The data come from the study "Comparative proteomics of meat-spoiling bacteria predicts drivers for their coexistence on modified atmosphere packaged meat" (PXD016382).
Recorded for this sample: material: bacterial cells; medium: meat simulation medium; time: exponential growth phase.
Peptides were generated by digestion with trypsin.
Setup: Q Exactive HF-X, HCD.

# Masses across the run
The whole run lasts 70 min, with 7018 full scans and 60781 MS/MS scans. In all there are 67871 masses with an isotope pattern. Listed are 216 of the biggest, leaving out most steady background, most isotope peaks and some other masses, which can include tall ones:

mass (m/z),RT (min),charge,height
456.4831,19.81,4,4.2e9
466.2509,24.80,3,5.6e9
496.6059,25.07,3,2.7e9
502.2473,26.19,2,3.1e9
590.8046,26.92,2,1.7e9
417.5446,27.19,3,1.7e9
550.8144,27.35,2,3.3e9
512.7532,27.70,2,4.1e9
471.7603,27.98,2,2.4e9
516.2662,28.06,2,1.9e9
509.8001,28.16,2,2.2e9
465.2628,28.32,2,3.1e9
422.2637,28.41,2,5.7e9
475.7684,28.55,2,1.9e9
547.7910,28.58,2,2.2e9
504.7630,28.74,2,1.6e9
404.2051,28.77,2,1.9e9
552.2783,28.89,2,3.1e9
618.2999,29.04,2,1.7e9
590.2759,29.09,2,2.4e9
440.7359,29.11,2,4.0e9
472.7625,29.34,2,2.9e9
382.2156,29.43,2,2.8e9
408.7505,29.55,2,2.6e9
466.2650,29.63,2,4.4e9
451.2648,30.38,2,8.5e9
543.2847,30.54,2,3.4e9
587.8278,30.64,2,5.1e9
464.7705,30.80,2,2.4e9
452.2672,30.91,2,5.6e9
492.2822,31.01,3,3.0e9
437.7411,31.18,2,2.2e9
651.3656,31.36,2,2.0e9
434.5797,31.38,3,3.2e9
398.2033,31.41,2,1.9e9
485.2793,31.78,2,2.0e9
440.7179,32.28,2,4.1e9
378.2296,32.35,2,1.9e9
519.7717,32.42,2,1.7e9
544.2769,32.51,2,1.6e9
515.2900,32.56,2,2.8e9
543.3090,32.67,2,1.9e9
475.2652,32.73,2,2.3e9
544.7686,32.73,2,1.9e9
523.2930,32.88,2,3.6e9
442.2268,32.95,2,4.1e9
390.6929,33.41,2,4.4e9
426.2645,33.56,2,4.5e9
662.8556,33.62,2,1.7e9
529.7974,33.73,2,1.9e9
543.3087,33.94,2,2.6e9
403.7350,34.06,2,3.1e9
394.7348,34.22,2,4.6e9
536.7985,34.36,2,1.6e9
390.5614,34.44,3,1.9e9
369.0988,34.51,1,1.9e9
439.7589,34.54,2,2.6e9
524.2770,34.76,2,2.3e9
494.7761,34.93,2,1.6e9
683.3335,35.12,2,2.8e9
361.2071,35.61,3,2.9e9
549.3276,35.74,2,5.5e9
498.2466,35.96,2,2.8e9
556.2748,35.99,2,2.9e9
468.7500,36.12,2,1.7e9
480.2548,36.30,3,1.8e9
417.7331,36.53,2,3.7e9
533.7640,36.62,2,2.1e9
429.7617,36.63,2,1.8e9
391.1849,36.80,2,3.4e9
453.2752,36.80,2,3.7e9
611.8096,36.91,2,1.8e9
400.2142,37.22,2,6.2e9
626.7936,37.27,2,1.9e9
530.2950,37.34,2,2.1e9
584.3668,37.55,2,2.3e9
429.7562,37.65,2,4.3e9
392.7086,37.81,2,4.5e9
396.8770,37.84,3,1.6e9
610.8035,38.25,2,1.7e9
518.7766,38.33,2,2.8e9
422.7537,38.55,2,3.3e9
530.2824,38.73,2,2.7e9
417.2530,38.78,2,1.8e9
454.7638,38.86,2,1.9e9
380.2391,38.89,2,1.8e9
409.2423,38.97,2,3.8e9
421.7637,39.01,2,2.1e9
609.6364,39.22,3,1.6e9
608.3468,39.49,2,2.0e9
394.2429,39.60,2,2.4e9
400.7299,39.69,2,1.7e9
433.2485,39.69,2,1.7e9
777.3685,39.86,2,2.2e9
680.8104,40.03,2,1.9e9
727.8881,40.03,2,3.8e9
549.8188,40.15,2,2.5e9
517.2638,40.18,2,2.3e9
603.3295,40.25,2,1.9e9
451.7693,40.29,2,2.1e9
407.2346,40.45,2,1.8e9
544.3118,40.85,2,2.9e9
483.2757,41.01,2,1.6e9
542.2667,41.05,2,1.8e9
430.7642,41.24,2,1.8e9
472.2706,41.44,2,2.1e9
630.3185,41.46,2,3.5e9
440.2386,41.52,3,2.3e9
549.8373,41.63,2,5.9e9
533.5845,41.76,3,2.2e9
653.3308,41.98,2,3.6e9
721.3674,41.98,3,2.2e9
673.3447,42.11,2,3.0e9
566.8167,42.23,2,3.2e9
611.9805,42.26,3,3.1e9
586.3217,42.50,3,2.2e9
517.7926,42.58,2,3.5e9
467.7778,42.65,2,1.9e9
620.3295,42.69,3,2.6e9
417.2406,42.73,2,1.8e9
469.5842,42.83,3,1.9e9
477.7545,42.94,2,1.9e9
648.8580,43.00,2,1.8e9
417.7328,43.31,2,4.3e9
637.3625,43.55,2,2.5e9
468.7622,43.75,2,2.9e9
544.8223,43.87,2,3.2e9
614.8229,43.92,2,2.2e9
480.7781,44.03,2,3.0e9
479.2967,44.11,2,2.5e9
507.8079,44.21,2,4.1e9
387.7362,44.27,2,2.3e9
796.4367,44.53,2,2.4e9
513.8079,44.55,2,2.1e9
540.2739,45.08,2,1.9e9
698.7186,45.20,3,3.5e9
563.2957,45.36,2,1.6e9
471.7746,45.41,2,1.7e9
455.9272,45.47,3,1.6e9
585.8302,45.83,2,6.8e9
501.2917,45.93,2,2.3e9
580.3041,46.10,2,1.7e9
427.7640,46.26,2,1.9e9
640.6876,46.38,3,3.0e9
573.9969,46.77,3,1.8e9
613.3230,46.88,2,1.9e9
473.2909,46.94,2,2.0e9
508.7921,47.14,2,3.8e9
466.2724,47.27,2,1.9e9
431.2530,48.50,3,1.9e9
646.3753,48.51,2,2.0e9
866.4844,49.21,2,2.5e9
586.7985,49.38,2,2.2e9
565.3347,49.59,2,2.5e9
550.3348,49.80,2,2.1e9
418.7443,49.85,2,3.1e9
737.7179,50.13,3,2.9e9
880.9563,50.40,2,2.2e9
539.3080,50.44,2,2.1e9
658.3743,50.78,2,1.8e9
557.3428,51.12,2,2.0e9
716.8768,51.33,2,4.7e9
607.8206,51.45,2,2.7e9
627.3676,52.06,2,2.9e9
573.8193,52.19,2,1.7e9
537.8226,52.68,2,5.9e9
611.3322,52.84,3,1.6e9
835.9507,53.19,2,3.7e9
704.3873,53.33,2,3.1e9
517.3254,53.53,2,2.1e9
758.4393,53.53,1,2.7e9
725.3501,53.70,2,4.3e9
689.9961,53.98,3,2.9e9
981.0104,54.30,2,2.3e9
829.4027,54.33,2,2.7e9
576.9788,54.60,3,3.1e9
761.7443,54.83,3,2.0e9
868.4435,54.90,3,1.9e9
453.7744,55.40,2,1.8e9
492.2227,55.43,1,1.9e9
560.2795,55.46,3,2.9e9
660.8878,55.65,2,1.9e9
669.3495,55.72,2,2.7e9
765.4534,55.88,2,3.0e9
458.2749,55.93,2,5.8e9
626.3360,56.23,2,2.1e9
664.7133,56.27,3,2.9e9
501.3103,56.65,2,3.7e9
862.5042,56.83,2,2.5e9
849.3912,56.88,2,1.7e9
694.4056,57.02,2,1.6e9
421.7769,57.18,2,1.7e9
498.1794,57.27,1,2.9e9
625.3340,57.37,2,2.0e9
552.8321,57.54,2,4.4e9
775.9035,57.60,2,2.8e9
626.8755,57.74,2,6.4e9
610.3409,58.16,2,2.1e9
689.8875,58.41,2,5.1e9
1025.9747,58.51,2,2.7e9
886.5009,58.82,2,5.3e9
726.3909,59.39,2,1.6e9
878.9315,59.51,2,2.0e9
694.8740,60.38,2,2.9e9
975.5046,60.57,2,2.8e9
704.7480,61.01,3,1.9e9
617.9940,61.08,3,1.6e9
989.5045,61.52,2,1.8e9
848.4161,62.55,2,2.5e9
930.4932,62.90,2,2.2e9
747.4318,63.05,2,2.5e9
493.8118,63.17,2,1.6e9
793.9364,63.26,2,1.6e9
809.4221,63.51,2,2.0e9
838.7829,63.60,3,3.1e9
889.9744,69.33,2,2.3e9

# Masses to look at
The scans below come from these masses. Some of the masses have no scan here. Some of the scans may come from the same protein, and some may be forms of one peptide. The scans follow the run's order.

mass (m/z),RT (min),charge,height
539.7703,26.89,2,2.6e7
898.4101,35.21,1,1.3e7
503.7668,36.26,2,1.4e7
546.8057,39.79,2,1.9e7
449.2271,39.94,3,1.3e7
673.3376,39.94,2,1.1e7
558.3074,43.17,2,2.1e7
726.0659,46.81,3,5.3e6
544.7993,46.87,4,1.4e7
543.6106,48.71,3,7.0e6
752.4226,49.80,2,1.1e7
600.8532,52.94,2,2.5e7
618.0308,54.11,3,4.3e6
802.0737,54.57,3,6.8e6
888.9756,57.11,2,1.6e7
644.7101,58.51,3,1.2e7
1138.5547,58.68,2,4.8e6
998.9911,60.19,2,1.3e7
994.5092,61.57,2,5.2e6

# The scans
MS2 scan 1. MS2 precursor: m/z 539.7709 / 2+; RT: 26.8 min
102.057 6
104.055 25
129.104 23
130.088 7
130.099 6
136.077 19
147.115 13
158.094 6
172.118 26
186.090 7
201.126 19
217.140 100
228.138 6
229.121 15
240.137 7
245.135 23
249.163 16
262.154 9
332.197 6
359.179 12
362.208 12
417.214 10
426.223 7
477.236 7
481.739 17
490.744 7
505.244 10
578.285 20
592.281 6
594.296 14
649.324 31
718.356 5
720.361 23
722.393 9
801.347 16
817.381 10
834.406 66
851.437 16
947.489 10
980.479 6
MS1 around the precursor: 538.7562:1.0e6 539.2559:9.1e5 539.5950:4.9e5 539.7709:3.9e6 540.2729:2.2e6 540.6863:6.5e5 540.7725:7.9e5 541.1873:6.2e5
Peak assignments:
ion	m/z
y1	147.115
y3	362.208
y4	477.236
y5	578.285
y6	649.324
y7	720.361
y8	834.406
y9	947.489
b2	245.135
b3	359.179
y1-H2O	129.104
y1-NH3	130.088
y8-NH3	817.381
a2	217.140
internal NA-CO	158.094
internal NA	186.090
internal LN	228.138
M immonium	104.055
Peptide: MLNAATDSQK
Estimated confidence: 0.99
Source protein: Replication-associated recombination protein A (KII88_08660, A0AB35G1B3)

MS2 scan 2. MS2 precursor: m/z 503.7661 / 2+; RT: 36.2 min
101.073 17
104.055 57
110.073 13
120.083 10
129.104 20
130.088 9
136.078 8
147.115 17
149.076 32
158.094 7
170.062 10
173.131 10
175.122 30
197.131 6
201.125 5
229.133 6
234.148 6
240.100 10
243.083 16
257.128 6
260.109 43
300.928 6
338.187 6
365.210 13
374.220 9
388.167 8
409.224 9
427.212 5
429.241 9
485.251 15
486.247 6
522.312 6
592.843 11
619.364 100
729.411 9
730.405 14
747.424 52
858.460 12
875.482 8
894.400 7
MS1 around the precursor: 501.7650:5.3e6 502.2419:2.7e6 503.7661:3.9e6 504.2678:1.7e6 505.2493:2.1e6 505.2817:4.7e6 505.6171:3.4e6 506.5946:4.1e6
Peak assignments:
ion	m/z
y1	175.122
y2	338.187
y3	409.224
y4	522.312
y5	619.364
y6	747.424
y6++	374.220
y7	875.482
b2	260.109
b3	388.167
y1-NH3	158.094
y6-NH3	730.405
y7-NH3	858.460
b2-NH3	243.083
internal QQ-CO	229.133
internal QQ	257.128
Q immonium	101.073
M immonium	104.055
Y immonium	136.078
Peptide: MQQPLAYR
Estimated confidence: 0.99
Source protein: Replication-associated recombination protein A (KII88_08660, A0AB35G1B3)

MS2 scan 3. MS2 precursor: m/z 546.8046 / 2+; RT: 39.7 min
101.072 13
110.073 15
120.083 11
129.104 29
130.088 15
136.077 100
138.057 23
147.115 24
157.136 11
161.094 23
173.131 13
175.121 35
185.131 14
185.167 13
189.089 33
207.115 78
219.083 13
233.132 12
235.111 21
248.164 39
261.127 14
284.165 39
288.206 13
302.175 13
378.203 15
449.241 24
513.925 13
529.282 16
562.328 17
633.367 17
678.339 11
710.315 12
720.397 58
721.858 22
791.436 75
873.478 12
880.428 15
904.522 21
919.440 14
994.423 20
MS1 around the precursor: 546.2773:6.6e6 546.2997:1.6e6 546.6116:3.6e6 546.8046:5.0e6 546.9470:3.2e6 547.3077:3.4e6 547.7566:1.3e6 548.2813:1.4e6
Peak assignments:
ion	m/z
y1	147.115
y4	378.203
y5	449.241
y6	562.328
y7	633.367
y8	720.397
y9	791.436
y10	904.522
b2	189.089
b3	302.175
y1-H2O	129.104
y1-NH3	130.088
b3-H2O	284.165
a2	161.094
Peptide: TSIASAIAGSSK
Estimated confidence: 0.99
Source protein: Replication-associated recombination protein A (KII88_08660, A0AB35G1B3)

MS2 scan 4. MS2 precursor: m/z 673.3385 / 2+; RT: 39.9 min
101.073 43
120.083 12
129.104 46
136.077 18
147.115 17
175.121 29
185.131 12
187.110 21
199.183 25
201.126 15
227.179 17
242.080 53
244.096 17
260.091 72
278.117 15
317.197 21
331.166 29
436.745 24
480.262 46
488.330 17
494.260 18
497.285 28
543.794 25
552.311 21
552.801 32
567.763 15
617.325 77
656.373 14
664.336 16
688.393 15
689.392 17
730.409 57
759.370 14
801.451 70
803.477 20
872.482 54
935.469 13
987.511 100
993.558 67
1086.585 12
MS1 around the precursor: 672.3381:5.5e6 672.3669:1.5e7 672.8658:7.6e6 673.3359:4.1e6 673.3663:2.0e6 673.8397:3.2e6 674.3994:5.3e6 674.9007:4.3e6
Peak assignments:
ion	m/z
y1	175.121
y3	317.197
y4	480.262
y5	617.325
y6	730.409
y7	801.451
y8	872.482
y8++	436.745
y9	987.511
y9++	494.260
y10	1086.585
y10++	543.794
b3	260.091
b3-H2O	242.080
parent-H2O++	664.336
internal AL	185.131
Y immonium	136.077
Peptide: GSDVDAALHYAAR
Estimated confidence: 0.99
Source protein: Replication-associated recombination protein A (KII88_08660, A0AB35G1B3)

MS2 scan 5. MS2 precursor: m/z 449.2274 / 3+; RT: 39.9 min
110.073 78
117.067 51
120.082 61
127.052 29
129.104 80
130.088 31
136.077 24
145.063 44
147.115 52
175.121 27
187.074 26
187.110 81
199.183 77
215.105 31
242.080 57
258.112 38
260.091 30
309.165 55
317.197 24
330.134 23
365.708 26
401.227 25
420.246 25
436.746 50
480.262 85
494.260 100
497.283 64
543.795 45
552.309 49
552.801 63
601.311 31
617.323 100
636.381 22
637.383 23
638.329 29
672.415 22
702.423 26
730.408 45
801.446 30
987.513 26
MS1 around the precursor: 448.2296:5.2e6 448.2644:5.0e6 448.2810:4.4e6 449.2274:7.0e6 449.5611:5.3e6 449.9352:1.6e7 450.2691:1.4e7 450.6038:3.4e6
The same neutral mass as scan 4, in a different charge state and at about the same time. Recurring here: scan 4's y4, y5, y6, y7, y8++, y9, y9++ and y10++.
Peak assignments:
ion	m/z
y1	175.121
y3	317.197
y4	480.262
y5	617.323
y5++	309.165
y6	730.408
y6++	365.708
y7	801.446
y7++	401.227
y8++	436.746
y9	987.513
y9++	494.260
y10++	543.795
y11++	601.311
b2	145.063
b3	260.091
b2-H2O	127.052
b3-H2O	242.080
a2	117.067
internal DA	187.074
internal DV-CO	187.110
internal DV	215.105
internal DAA	258.112
internal DVD	330.134
H immonium	110.073
Y immonium	136.077
Peptide: GSDVDAALHYAAR
Estimated confidence: 0.99
Source protein: Replication-associated recombination protein A (KII88_08660, A0AB35G1B3)

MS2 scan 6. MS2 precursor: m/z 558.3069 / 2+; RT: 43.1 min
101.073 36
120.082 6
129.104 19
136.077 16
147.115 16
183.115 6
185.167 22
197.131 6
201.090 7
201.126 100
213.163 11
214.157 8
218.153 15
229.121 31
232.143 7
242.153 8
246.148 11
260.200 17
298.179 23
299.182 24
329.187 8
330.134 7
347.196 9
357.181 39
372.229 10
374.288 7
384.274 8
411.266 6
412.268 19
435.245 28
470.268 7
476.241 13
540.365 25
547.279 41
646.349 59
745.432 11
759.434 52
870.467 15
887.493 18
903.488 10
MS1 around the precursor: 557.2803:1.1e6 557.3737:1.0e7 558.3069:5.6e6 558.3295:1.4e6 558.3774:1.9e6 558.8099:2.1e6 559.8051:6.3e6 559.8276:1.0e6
Peak assignments:
ion	m/z
y1	147.115
y2	218.153
y3	347.196
y4	476.241
y5	547.279
y6	646.349
y7	759.434
y8	887.493
b2	229.121
b3	357.181
b4	470.268
y1-H2O	129.104
y8-NH3	870.467
y8-H2O++	435.245
a2	201.126
a3	329.187
internal IV-CO	185.167
internal AE	201.090
internal IV	213.163
internal LQ-CO	214.157
internal LQ	242.153
internal AEE	330.134
Q immonium	101.073
Peptide: DLQIVAEEAK
Estimated confidence: 0.99
Source protein: Replication-associated recombination protein A (KII88_08660, A0AB35G1B3)

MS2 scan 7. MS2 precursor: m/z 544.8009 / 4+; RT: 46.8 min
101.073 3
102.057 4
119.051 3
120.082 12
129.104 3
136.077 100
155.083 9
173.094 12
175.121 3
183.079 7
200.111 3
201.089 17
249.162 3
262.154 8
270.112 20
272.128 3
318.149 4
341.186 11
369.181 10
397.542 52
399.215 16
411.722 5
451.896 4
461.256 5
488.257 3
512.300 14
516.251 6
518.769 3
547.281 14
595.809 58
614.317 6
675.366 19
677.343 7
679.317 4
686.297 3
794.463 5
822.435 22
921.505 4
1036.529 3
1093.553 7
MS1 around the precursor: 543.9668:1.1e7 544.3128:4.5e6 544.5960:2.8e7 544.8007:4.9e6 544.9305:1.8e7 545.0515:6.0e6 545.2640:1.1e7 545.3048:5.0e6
Peak assignments:
ion	m/z
y8	794.463
b5	614.317
b19+++	677.343
y1-H2O	129.104
E immonium	102.057
Peptide: MRPTQIEEIVGQPHLVGSGK
Estimated confidence: 0.60
Source protein: Replication-associated recombination protein A (KII88_08660, A0AB35G1B3), if the peptide is right

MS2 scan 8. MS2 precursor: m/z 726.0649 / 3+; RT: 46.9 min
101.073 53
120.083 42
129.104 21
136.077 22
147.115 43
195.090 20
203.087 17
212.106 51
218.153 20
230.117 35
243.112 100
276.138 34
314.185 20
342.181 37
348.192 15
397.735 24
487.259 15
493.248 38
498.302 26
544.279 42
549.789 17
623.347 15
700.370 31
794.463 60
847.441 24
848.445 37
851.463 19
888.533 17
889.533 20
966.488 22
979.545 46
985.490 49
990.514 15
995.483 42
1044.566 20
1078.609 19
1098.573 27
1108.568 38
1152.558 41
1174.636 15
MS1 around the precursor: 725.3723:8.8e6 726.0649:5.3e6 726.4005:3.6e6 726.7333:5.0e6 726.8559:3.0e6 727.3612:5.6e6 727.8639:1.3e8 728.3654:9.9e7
Peak assignments:
ion	m/z
y1	147.115
y4	348.192
y8	794.463
y8++	397.735
y10	979.545
y11	1078.609
b8	985.490
b8++	493.248
b9	1098.573
b9++	549.789
y1-H2O	129.104
Q immonium	101.073
Peptide: MRPTQIEEIVGQPHLVGSGK
Estimated confidence: 0.90
Source protein: Replication-associated recombination protein A (KII88_08660, A0AB35G1B3)
Apparently also in the isolation window: GGQVLM[Oxidation]FGVGGPDAK [z=2] - y2 218.153, b3 243.112, b4 342.181, y5 487.259, y6 544.279, y8 700.370, y9 847.441

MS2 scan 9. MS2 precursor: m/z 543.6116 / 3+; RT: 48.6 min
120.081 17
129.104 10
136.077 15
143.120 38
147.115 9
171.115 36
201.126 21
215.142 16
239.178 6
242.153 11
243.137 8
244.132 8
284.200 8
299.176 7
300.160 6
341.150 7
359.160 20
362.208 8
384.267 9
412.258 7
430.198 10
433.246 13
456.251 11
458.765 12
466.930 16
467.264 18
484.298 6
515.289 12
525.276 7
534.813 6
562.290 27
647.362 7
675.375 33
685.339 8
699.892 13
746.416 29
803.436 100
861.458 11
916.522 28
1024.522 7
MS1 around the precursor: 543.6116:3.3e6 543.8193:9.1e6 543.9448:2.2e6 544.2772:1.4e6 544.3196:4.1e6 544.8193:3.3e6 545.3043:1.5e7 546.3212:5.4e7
Peak assignments:
ion	m/z
y1	147.115
y4	484.298
y5	647.362
y7	861.458
y8	1024.522
b2	243.137
y1-H2O	129.104
y4-NH3	467.264
y11-NH3++	685.339
a2	215.142
F immonium	120.081
Y immonium	136.077
Peptide: IEQSFYDVYHSLK
Estimated confidence: 0.99
Source protein: Replication-associated recombination protein A (KII88_08660, A0AB35G1B3)
Apparently also in the isolation window: GLLGAIEAGGTK [z=2] - b2 171.115, b3 284.200, y4 362.208, b5 412.258, y5 433.246, y6 562.290, y7 675.375, y8 746.416, y9 803.436, y10 916.522

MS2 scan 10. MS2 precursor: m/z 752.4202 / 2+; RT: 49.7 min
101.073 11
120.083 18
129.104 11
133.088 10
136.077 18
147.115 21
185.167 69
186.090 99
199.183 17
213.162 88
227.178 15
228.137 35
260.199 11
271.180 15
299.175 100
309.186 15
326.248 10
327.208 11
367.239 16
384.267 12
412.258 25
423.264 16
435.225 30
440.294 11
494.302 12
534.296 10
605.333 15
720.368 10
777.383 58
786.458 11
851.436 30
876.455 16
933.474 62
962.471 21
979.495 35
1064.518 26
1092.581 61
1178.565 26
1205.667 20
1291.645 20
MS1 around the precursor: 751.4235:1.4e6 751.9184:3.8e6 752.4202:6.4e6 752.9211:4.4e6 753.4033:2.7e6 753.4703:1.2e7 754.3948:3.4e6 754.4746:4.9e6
Peak assignments:
ion	m/z
y1	147.115
y2	260.199
y3	423.264
y4	494.302
y7	851.436
y8	979.495
y9	1092.581
y10	1205.667
b2	186.090
b3	299.175
b4	412.258
y1-H2O	129.104
y6-NH3	720.368
y8-NH3	962.471
a3	271.180
a4	384.267
internal LL-CO	199.183
internal LL	227.178
internal NL	228.137
Q immonium	101.073
Y immonium	136.077
Peptide: ANLLLQNQDAYLK
Estimated confidence: 0.99
Source protein: DNA repair protein RadA (radA, A0AB35G140)
Apparently also in the isolation window: IVLNMGVGDAVSNSK [z=2] - b2 213.162, b3 326.248, y4 435.225, b4 440.294, y5 534.296, y6 605.333, y8 777.383, y9 876.455, y10 933.474, y11 1064.518, y12 1178.565, y13 1291.645

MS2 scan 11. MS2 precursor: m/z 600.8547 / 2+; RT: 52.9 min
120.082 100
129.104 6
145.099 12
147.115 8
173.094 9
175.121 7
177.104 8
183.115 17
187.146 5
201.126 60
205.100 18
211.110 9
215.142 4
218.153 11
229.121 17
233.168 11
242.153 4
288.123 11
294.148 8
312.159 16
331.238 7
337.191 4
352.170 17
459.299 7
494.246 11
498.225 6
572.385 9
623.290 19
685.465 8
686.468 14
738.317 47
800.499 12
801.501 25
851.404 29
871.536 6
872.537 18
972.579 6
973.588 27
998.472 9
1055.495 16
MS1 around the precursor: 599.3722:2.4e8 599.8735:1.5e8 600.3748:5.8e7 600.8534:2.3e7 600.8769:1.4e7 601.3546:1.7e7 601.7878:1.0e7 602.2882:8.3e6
Peak assignments:
ion	m/z
y1	147.115
y2	218.153
y3	331.238
y4	459.299
y5	572.385
y6	685.465
y7	800.499
y8	871.536
y9	972.579
b2	229.121
y1-H2O	129.104
b2-H2O	211.110
b3-H2O	312.159
b5-H2O	498.225
a2	201.126
internal TAD	288.123
Peptide: EVTADLLQIAK
Estimated confidence: 0.99
Source protein: DNA repair protein RadA (radA, A0AB35G140)
Apparently also in the isolation window: FGFLDESTMR [z=2] - y1 175.121, b2 205.100, b3 352.170, y4 494.246, y5 623.290, y6 738.317, y7 851.404, y8 998.472, y9 1055.495

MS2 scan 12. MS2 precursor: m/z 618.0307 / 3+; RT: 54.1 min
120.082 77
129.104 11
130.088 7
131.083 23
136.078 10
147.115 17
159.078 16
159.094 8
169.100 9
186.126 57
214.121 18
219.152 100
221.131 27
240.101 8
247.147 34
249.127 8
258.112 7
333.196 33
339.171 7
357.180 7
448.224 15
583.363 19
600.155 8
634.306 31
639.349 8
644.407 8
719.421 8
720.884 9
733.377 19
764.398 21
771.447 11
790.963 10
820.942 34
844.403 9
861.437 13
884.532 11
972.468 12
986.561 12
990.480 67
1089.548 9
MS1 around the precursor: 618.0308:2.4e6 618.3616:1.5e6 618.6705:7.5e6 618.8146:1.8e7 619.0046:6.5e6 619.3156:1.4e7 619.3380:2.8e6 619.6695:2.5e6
Peak assignments:
ion	m/z
y1	147.115
y5	583.363
y7	771.447
y8	884.532
y15++	790.963
b2	159.078
y1-H2O	129.104
y1-NH3	130.088
a2	131.083
Peptide: SALNGLELAVLSTPPNKK
Estimated confidence: 0.90
Source protein: Replication-associated recombination protein A (KII88_08660, A0AB35G1B3)
Apparently also in the isolation window: FVEQVWDWK [z=2] - b2 247.147, y2 333.196, y3 448.224, y4 634.306, y5 733.377, y6 861.437, y7 990.480, y8 1089.548

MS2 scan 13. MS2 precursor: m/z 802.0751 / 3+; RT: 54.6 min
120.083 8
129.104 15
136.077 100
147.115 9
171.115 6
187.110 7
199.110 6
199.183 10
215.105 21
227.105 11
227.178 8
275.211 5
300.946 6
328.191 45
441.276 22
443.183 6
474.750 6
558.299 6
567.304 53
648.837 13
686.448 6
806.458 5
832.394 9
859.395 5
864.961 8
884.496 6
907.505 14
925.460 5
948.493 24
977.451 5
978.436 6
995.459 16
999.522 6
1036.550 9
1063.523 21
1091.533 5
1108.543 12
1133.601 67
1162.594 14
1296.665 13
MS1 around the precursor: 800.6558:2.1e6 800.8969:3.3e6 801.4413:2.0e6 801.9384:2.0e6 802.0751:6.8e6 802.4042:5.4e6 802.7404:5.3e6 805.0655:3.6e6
Peak assignments:
ion	m/z
y1	147.115
y2	275.211
y7	806.458
y8	907.505
y9	1036.550
y10	1133.601
y10++	567.304
y11	1296.665
y11++	648.837
b2	171.115
b8	832.394
b9	995.459
b10	1108.543
y1-H2O	129.104
y10-H2O++	558.299
b9-H2O	977.451
b9-NH3	978.436
internal PE-CO	199.110
internal PE	227.105
internal PETD	443.183
F immonium	120.083
Y immonium	136.077
Peptide: LGVGNDEFYLYPETDMTAIKK
Estimated confidence: 0.99
Source protein: DNA repair protein RadA (radA, A0AB35G140)

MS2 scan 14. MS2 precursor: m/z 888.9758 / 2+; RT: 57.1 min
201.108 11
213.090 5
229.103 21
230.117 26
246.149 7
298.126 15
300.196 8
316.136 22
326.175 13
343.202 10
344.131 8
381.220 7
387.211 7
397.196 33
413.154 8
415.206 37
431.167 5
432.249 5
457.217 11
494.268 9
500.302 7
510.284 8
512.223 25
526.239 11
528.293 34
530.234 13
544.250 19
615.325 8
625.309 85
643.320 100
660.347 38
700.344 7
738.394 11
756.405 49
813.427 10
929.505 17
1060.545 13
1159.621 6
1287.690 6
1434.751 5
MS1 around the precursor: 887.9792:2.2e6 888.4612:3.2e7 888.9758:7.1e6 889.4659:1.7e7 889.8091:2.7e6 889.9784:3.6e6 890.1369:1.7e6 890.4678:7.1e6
Peak assignments:
ion	m/z
y8	929.505
y9	1060.545
y11	1287.690
y12	1434.751
b2	230.117
b3	343.202
b10	1159.621
b2-NH3	213.090
b3-NH3	326.175
Peptide: TQIFQVMPLTENDIK
Estimated confidence: 0.90
Source protein: Replication-associated recombination protein A (KII88_08660, A0AB35G1B3)

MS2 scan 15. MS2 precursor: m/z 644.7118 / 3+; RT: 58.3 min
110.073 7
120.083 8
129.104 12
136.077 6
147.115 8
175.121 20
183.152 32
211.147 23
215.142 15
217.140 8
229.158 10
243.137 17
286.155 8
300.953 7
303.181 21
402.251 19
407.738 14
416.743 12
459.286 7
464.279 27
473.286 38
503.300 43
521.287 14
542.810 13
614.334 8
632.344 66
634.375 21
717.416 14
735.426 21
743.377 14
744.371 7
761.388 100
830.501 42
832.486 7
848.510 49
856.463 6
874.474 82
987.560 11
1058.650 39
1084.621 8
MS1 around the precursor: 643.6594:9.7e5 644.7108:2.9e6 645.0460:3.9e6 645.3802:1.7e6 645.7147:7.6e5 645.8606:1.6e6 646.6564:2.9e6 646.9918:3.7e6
Peak assignments:
ion	m/z
y1	175.121
y2	303.181
y3	402.251
y4	503.300
y5	632.344
y6	761.388
y7	874.474
y8	987.560
y9	1084.621
y9++	542.810
b5	521.287
b6	634.375
b7	735.426
b8	848.510
b9++	473.286
b10	1058.650
y2-NH3	286.155
y5-H2O	614.334
y6-H2O	743.377
y7-H2O	856.463
b7-H2O	717.416
b8-H2O	830.501
b9-H2O++	464.279
internal LP-CO	183.152
internal LP	211.147
internal IT	215.142
internal IE	243.137
H immonium	110.073
Peptide: GNVIHITLPIIEETVQR
Estimated confidence: 0.99
Source protein: Replication-associated recombination protein A (KII88_08660, A0AB35G1B3)

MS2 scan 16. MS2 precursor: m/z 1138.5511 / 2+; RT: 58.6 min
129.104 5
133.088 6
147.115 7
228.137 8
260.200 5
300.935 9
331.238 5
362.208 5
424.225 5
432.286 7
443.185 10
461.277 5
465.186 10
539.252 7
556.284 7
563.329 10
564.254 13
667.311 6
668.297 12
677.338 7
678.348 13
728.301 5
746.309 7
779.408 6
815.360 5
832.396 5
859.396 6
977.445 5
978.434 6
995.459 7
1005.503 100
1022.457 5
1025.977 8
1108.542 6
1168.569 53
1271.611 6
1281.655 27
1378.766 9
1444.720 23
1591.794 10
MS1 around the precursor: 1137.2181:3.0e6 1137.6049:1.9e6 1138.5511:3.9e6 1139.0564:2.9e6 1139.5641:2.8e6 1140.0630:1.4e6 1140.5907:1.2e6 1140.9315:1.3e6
Relative to scan 13, the neutral mass is about 128.12 Da lighter. The peaks in common include scan 13's b8, b9, b10 and y1. Moved by the same mass: scan 13's y10 to 1005.503 (y9 here), y11 to 1168.569 (y10 here).
Peak assignments:
ion	m/z
y1	147.115
y2	260.200
y3	331.238
y4	432.286
y5	563.329
y7	779.408
y9	1005.503
y10	1168.569
y11	1281.655
y12	1444.720
y13	1591.794
b6	556.284
b8	832.396
b9	995.459
b10	1108.542
b11	1271.611
y1-H2O	129.104
b5-NH3	424.225
b6-NH3	539.252
b7-H2O	667.311
b7-NH3	668.297
b8-NH3	815.360
b9-H2O	977.445
b9-NH3	978.434
internal PETD	443.185
Peptide: LGVGNDEFYLYPETDMTAIK
Estimated confidence: 0.90
Source protein: DNA repair protein RadA (radA, A0AB35G140)

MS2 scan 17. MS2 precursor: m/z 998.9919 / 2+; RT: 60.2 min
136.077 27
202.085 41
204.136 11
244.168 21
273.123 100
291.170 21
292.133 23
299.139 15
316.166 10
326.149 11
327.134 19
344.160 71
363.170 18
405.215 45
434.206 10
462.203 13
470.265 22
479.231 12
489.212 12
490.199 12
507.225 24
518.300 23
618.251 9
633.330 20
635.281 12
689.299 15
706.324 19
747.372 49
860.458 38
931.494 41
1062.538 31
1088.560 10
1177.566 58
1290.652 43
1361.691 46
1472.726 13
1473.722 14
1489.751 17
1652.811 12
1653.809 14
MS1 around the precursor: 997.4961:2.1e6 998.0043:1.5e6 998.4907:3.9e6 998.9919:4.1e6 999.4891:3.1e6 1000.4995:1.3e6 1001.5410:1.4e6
Peak assignments:
ion	m/z
y2	204.136
y3	291.170
y4	405.215
y5	518.300
y6	633.330
y7	747.372
y8	860.458
y9	931.494
y10	1062.538
y11	1177.566
y12	1290.652
y13	1361.691
y14	1489.751
y15	1652.811
b2	202.085
b3	273.123
b4	344.160
b5	507.225
b6	635.281
b7	706.324
y14-NH3	1472.726
b4-H2O	326.149
b4-NH3	327.134
b5-H2O	489.212
b5-NH3	490.199
b7-NH3	689.299
a4	316.166
a5	479.231
internal YQ	292.133
internal AYQ	363.170
internal AAYQ	434.206
Y immonium	136.077
y14-NH3 M+1	1473.722
y15 M+1	1653.809
Peptide: SNAAYQALDMAINDINSGK with an M+1 precursor
Estimated confidence: 0.99
Source protein: Replication-associated recombination protein A (KII88_08660, A0AB35G1B3)

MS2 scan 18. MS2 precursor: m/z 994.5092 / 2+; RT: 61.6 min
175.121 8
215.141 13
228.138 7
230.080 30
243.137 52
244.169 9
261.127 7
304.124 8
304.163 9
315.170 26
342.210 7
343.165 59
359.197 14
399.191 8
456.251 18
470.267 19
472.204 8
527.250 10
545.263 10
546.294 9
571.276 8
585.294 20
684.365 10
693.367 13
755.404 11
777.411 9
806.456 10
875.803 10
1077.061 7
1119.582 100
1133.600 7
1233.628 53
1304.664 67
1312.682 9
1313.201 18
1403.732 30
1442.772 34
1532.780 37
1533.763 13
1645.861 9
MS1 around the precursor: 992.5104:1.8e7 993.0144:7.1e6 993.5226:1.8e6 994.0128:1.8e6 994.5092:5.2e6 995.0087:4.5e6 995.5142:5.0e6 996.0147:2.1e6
Peak assignments:
ion	m/z
y1	175.121
y2	304.163
y4	546.294
y5	693.367
y6	806.456
y9	1119.582
y10	1233.628
y11	1304.664
y12	1403.732
y13	1532.780
y14	1645.861
b3	230.080
b4	343.165
b5	456.251
b6	585.294
b7	684.365
b8	755.404
a4	315.170
internal IE-CO	215.141
internal GGL	228.138
internal IE	243.137
Peptide: DGGLIEVANPSEIFLEER
Estimated confidence: 0.90
Source protein: DNA repair protein RadA (radA, A0AB35G140)

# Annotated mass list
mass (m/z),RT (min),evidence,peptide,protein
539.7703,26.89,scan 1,MLNAATDSQK,Replication-associated recombination protein A (A0AB35G1B3)
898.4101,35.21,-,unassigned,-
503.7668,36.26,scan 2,MQQPLAYR,Replication-associated recombination protein A (A0AB35G1B3)
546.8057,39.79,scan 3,TSIASAIAGSSK,Replication-associated recombination protein A (A0AB35G1B3)
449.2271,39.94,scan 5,GSDVDAALHYAAR,Replication-associated recombination protein A (A0AB35G1B3)
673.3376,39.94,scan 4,GSDVDAALHYAAR,Replication-associated recombination protein A (A0AB35G1B3)
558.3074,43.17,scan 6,DLQIVAEEAK,Replication-associated recombination protein A (A0AB35G1B3)
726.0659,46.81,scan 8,MRPTQIEEIVGQPHLVGSGK,Replication-associated recombination protein A (A0AB35G1B3)
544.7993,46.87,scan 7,MRPTQIEEIVGQPHLVGSGK (uncertain),"Replication-associated recombination protein A (A0AB35G1B3), if the peptide is right"
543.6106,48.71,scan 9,IEQSFYDVYHSLK,Replication-associated recombination protein A (A0AB35G1B3)
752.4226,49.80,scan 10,ANLLLQNQDAYLK,radA
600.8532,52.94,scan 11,EVTADLLQIAK,radA
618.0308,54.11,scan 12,SALNGLELAVLSTPPNKK,Replication-associated recombination protein A (A0AB35G1B3)
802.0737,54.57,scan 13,LGVGNDEFYLYPETDMTAIKK,radA
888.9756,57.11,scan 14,TQIFQVMPLTENDIK,Replication-associated recombination protein A (A0AB35G1B3)
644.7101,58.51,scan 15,GNVIHITLPIIEETVQR,Replication-associated recombination protein A (A0AB35G1B3)
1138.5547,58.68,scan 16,LGVGNDEFYLYPETDMTAIK,radA
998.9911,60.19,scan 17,SNAAYQALDMAINDINSGK with an M+1 precursor,Replication-associated recombination protein A (A0AB35G1B3)
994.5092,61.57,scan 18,DGGLIEVANPSEIFLEER,radA

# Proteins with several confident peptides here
- Scans 1, 2, 3, 4, 5, 6, 8, 9, 12, 14, 15 and 17: 11 peptides of Replication-associated recombination protein A (KII88_08660, A0AB35G1B3). These scans cover residues 1-28, 53-64, 69-88, 142-156, 195-229, 254-266, 331-349 and 408-420 of its 428 residues. Scan 7 may belong here too.
- Scans 10, 11, 13, 16 and 18: 5 peptides of DNA repair protein RadA (radA, A0AB35G140). These scans cover residues 139-159, 194-204, 269-286 and 344-356 of its 455 residues.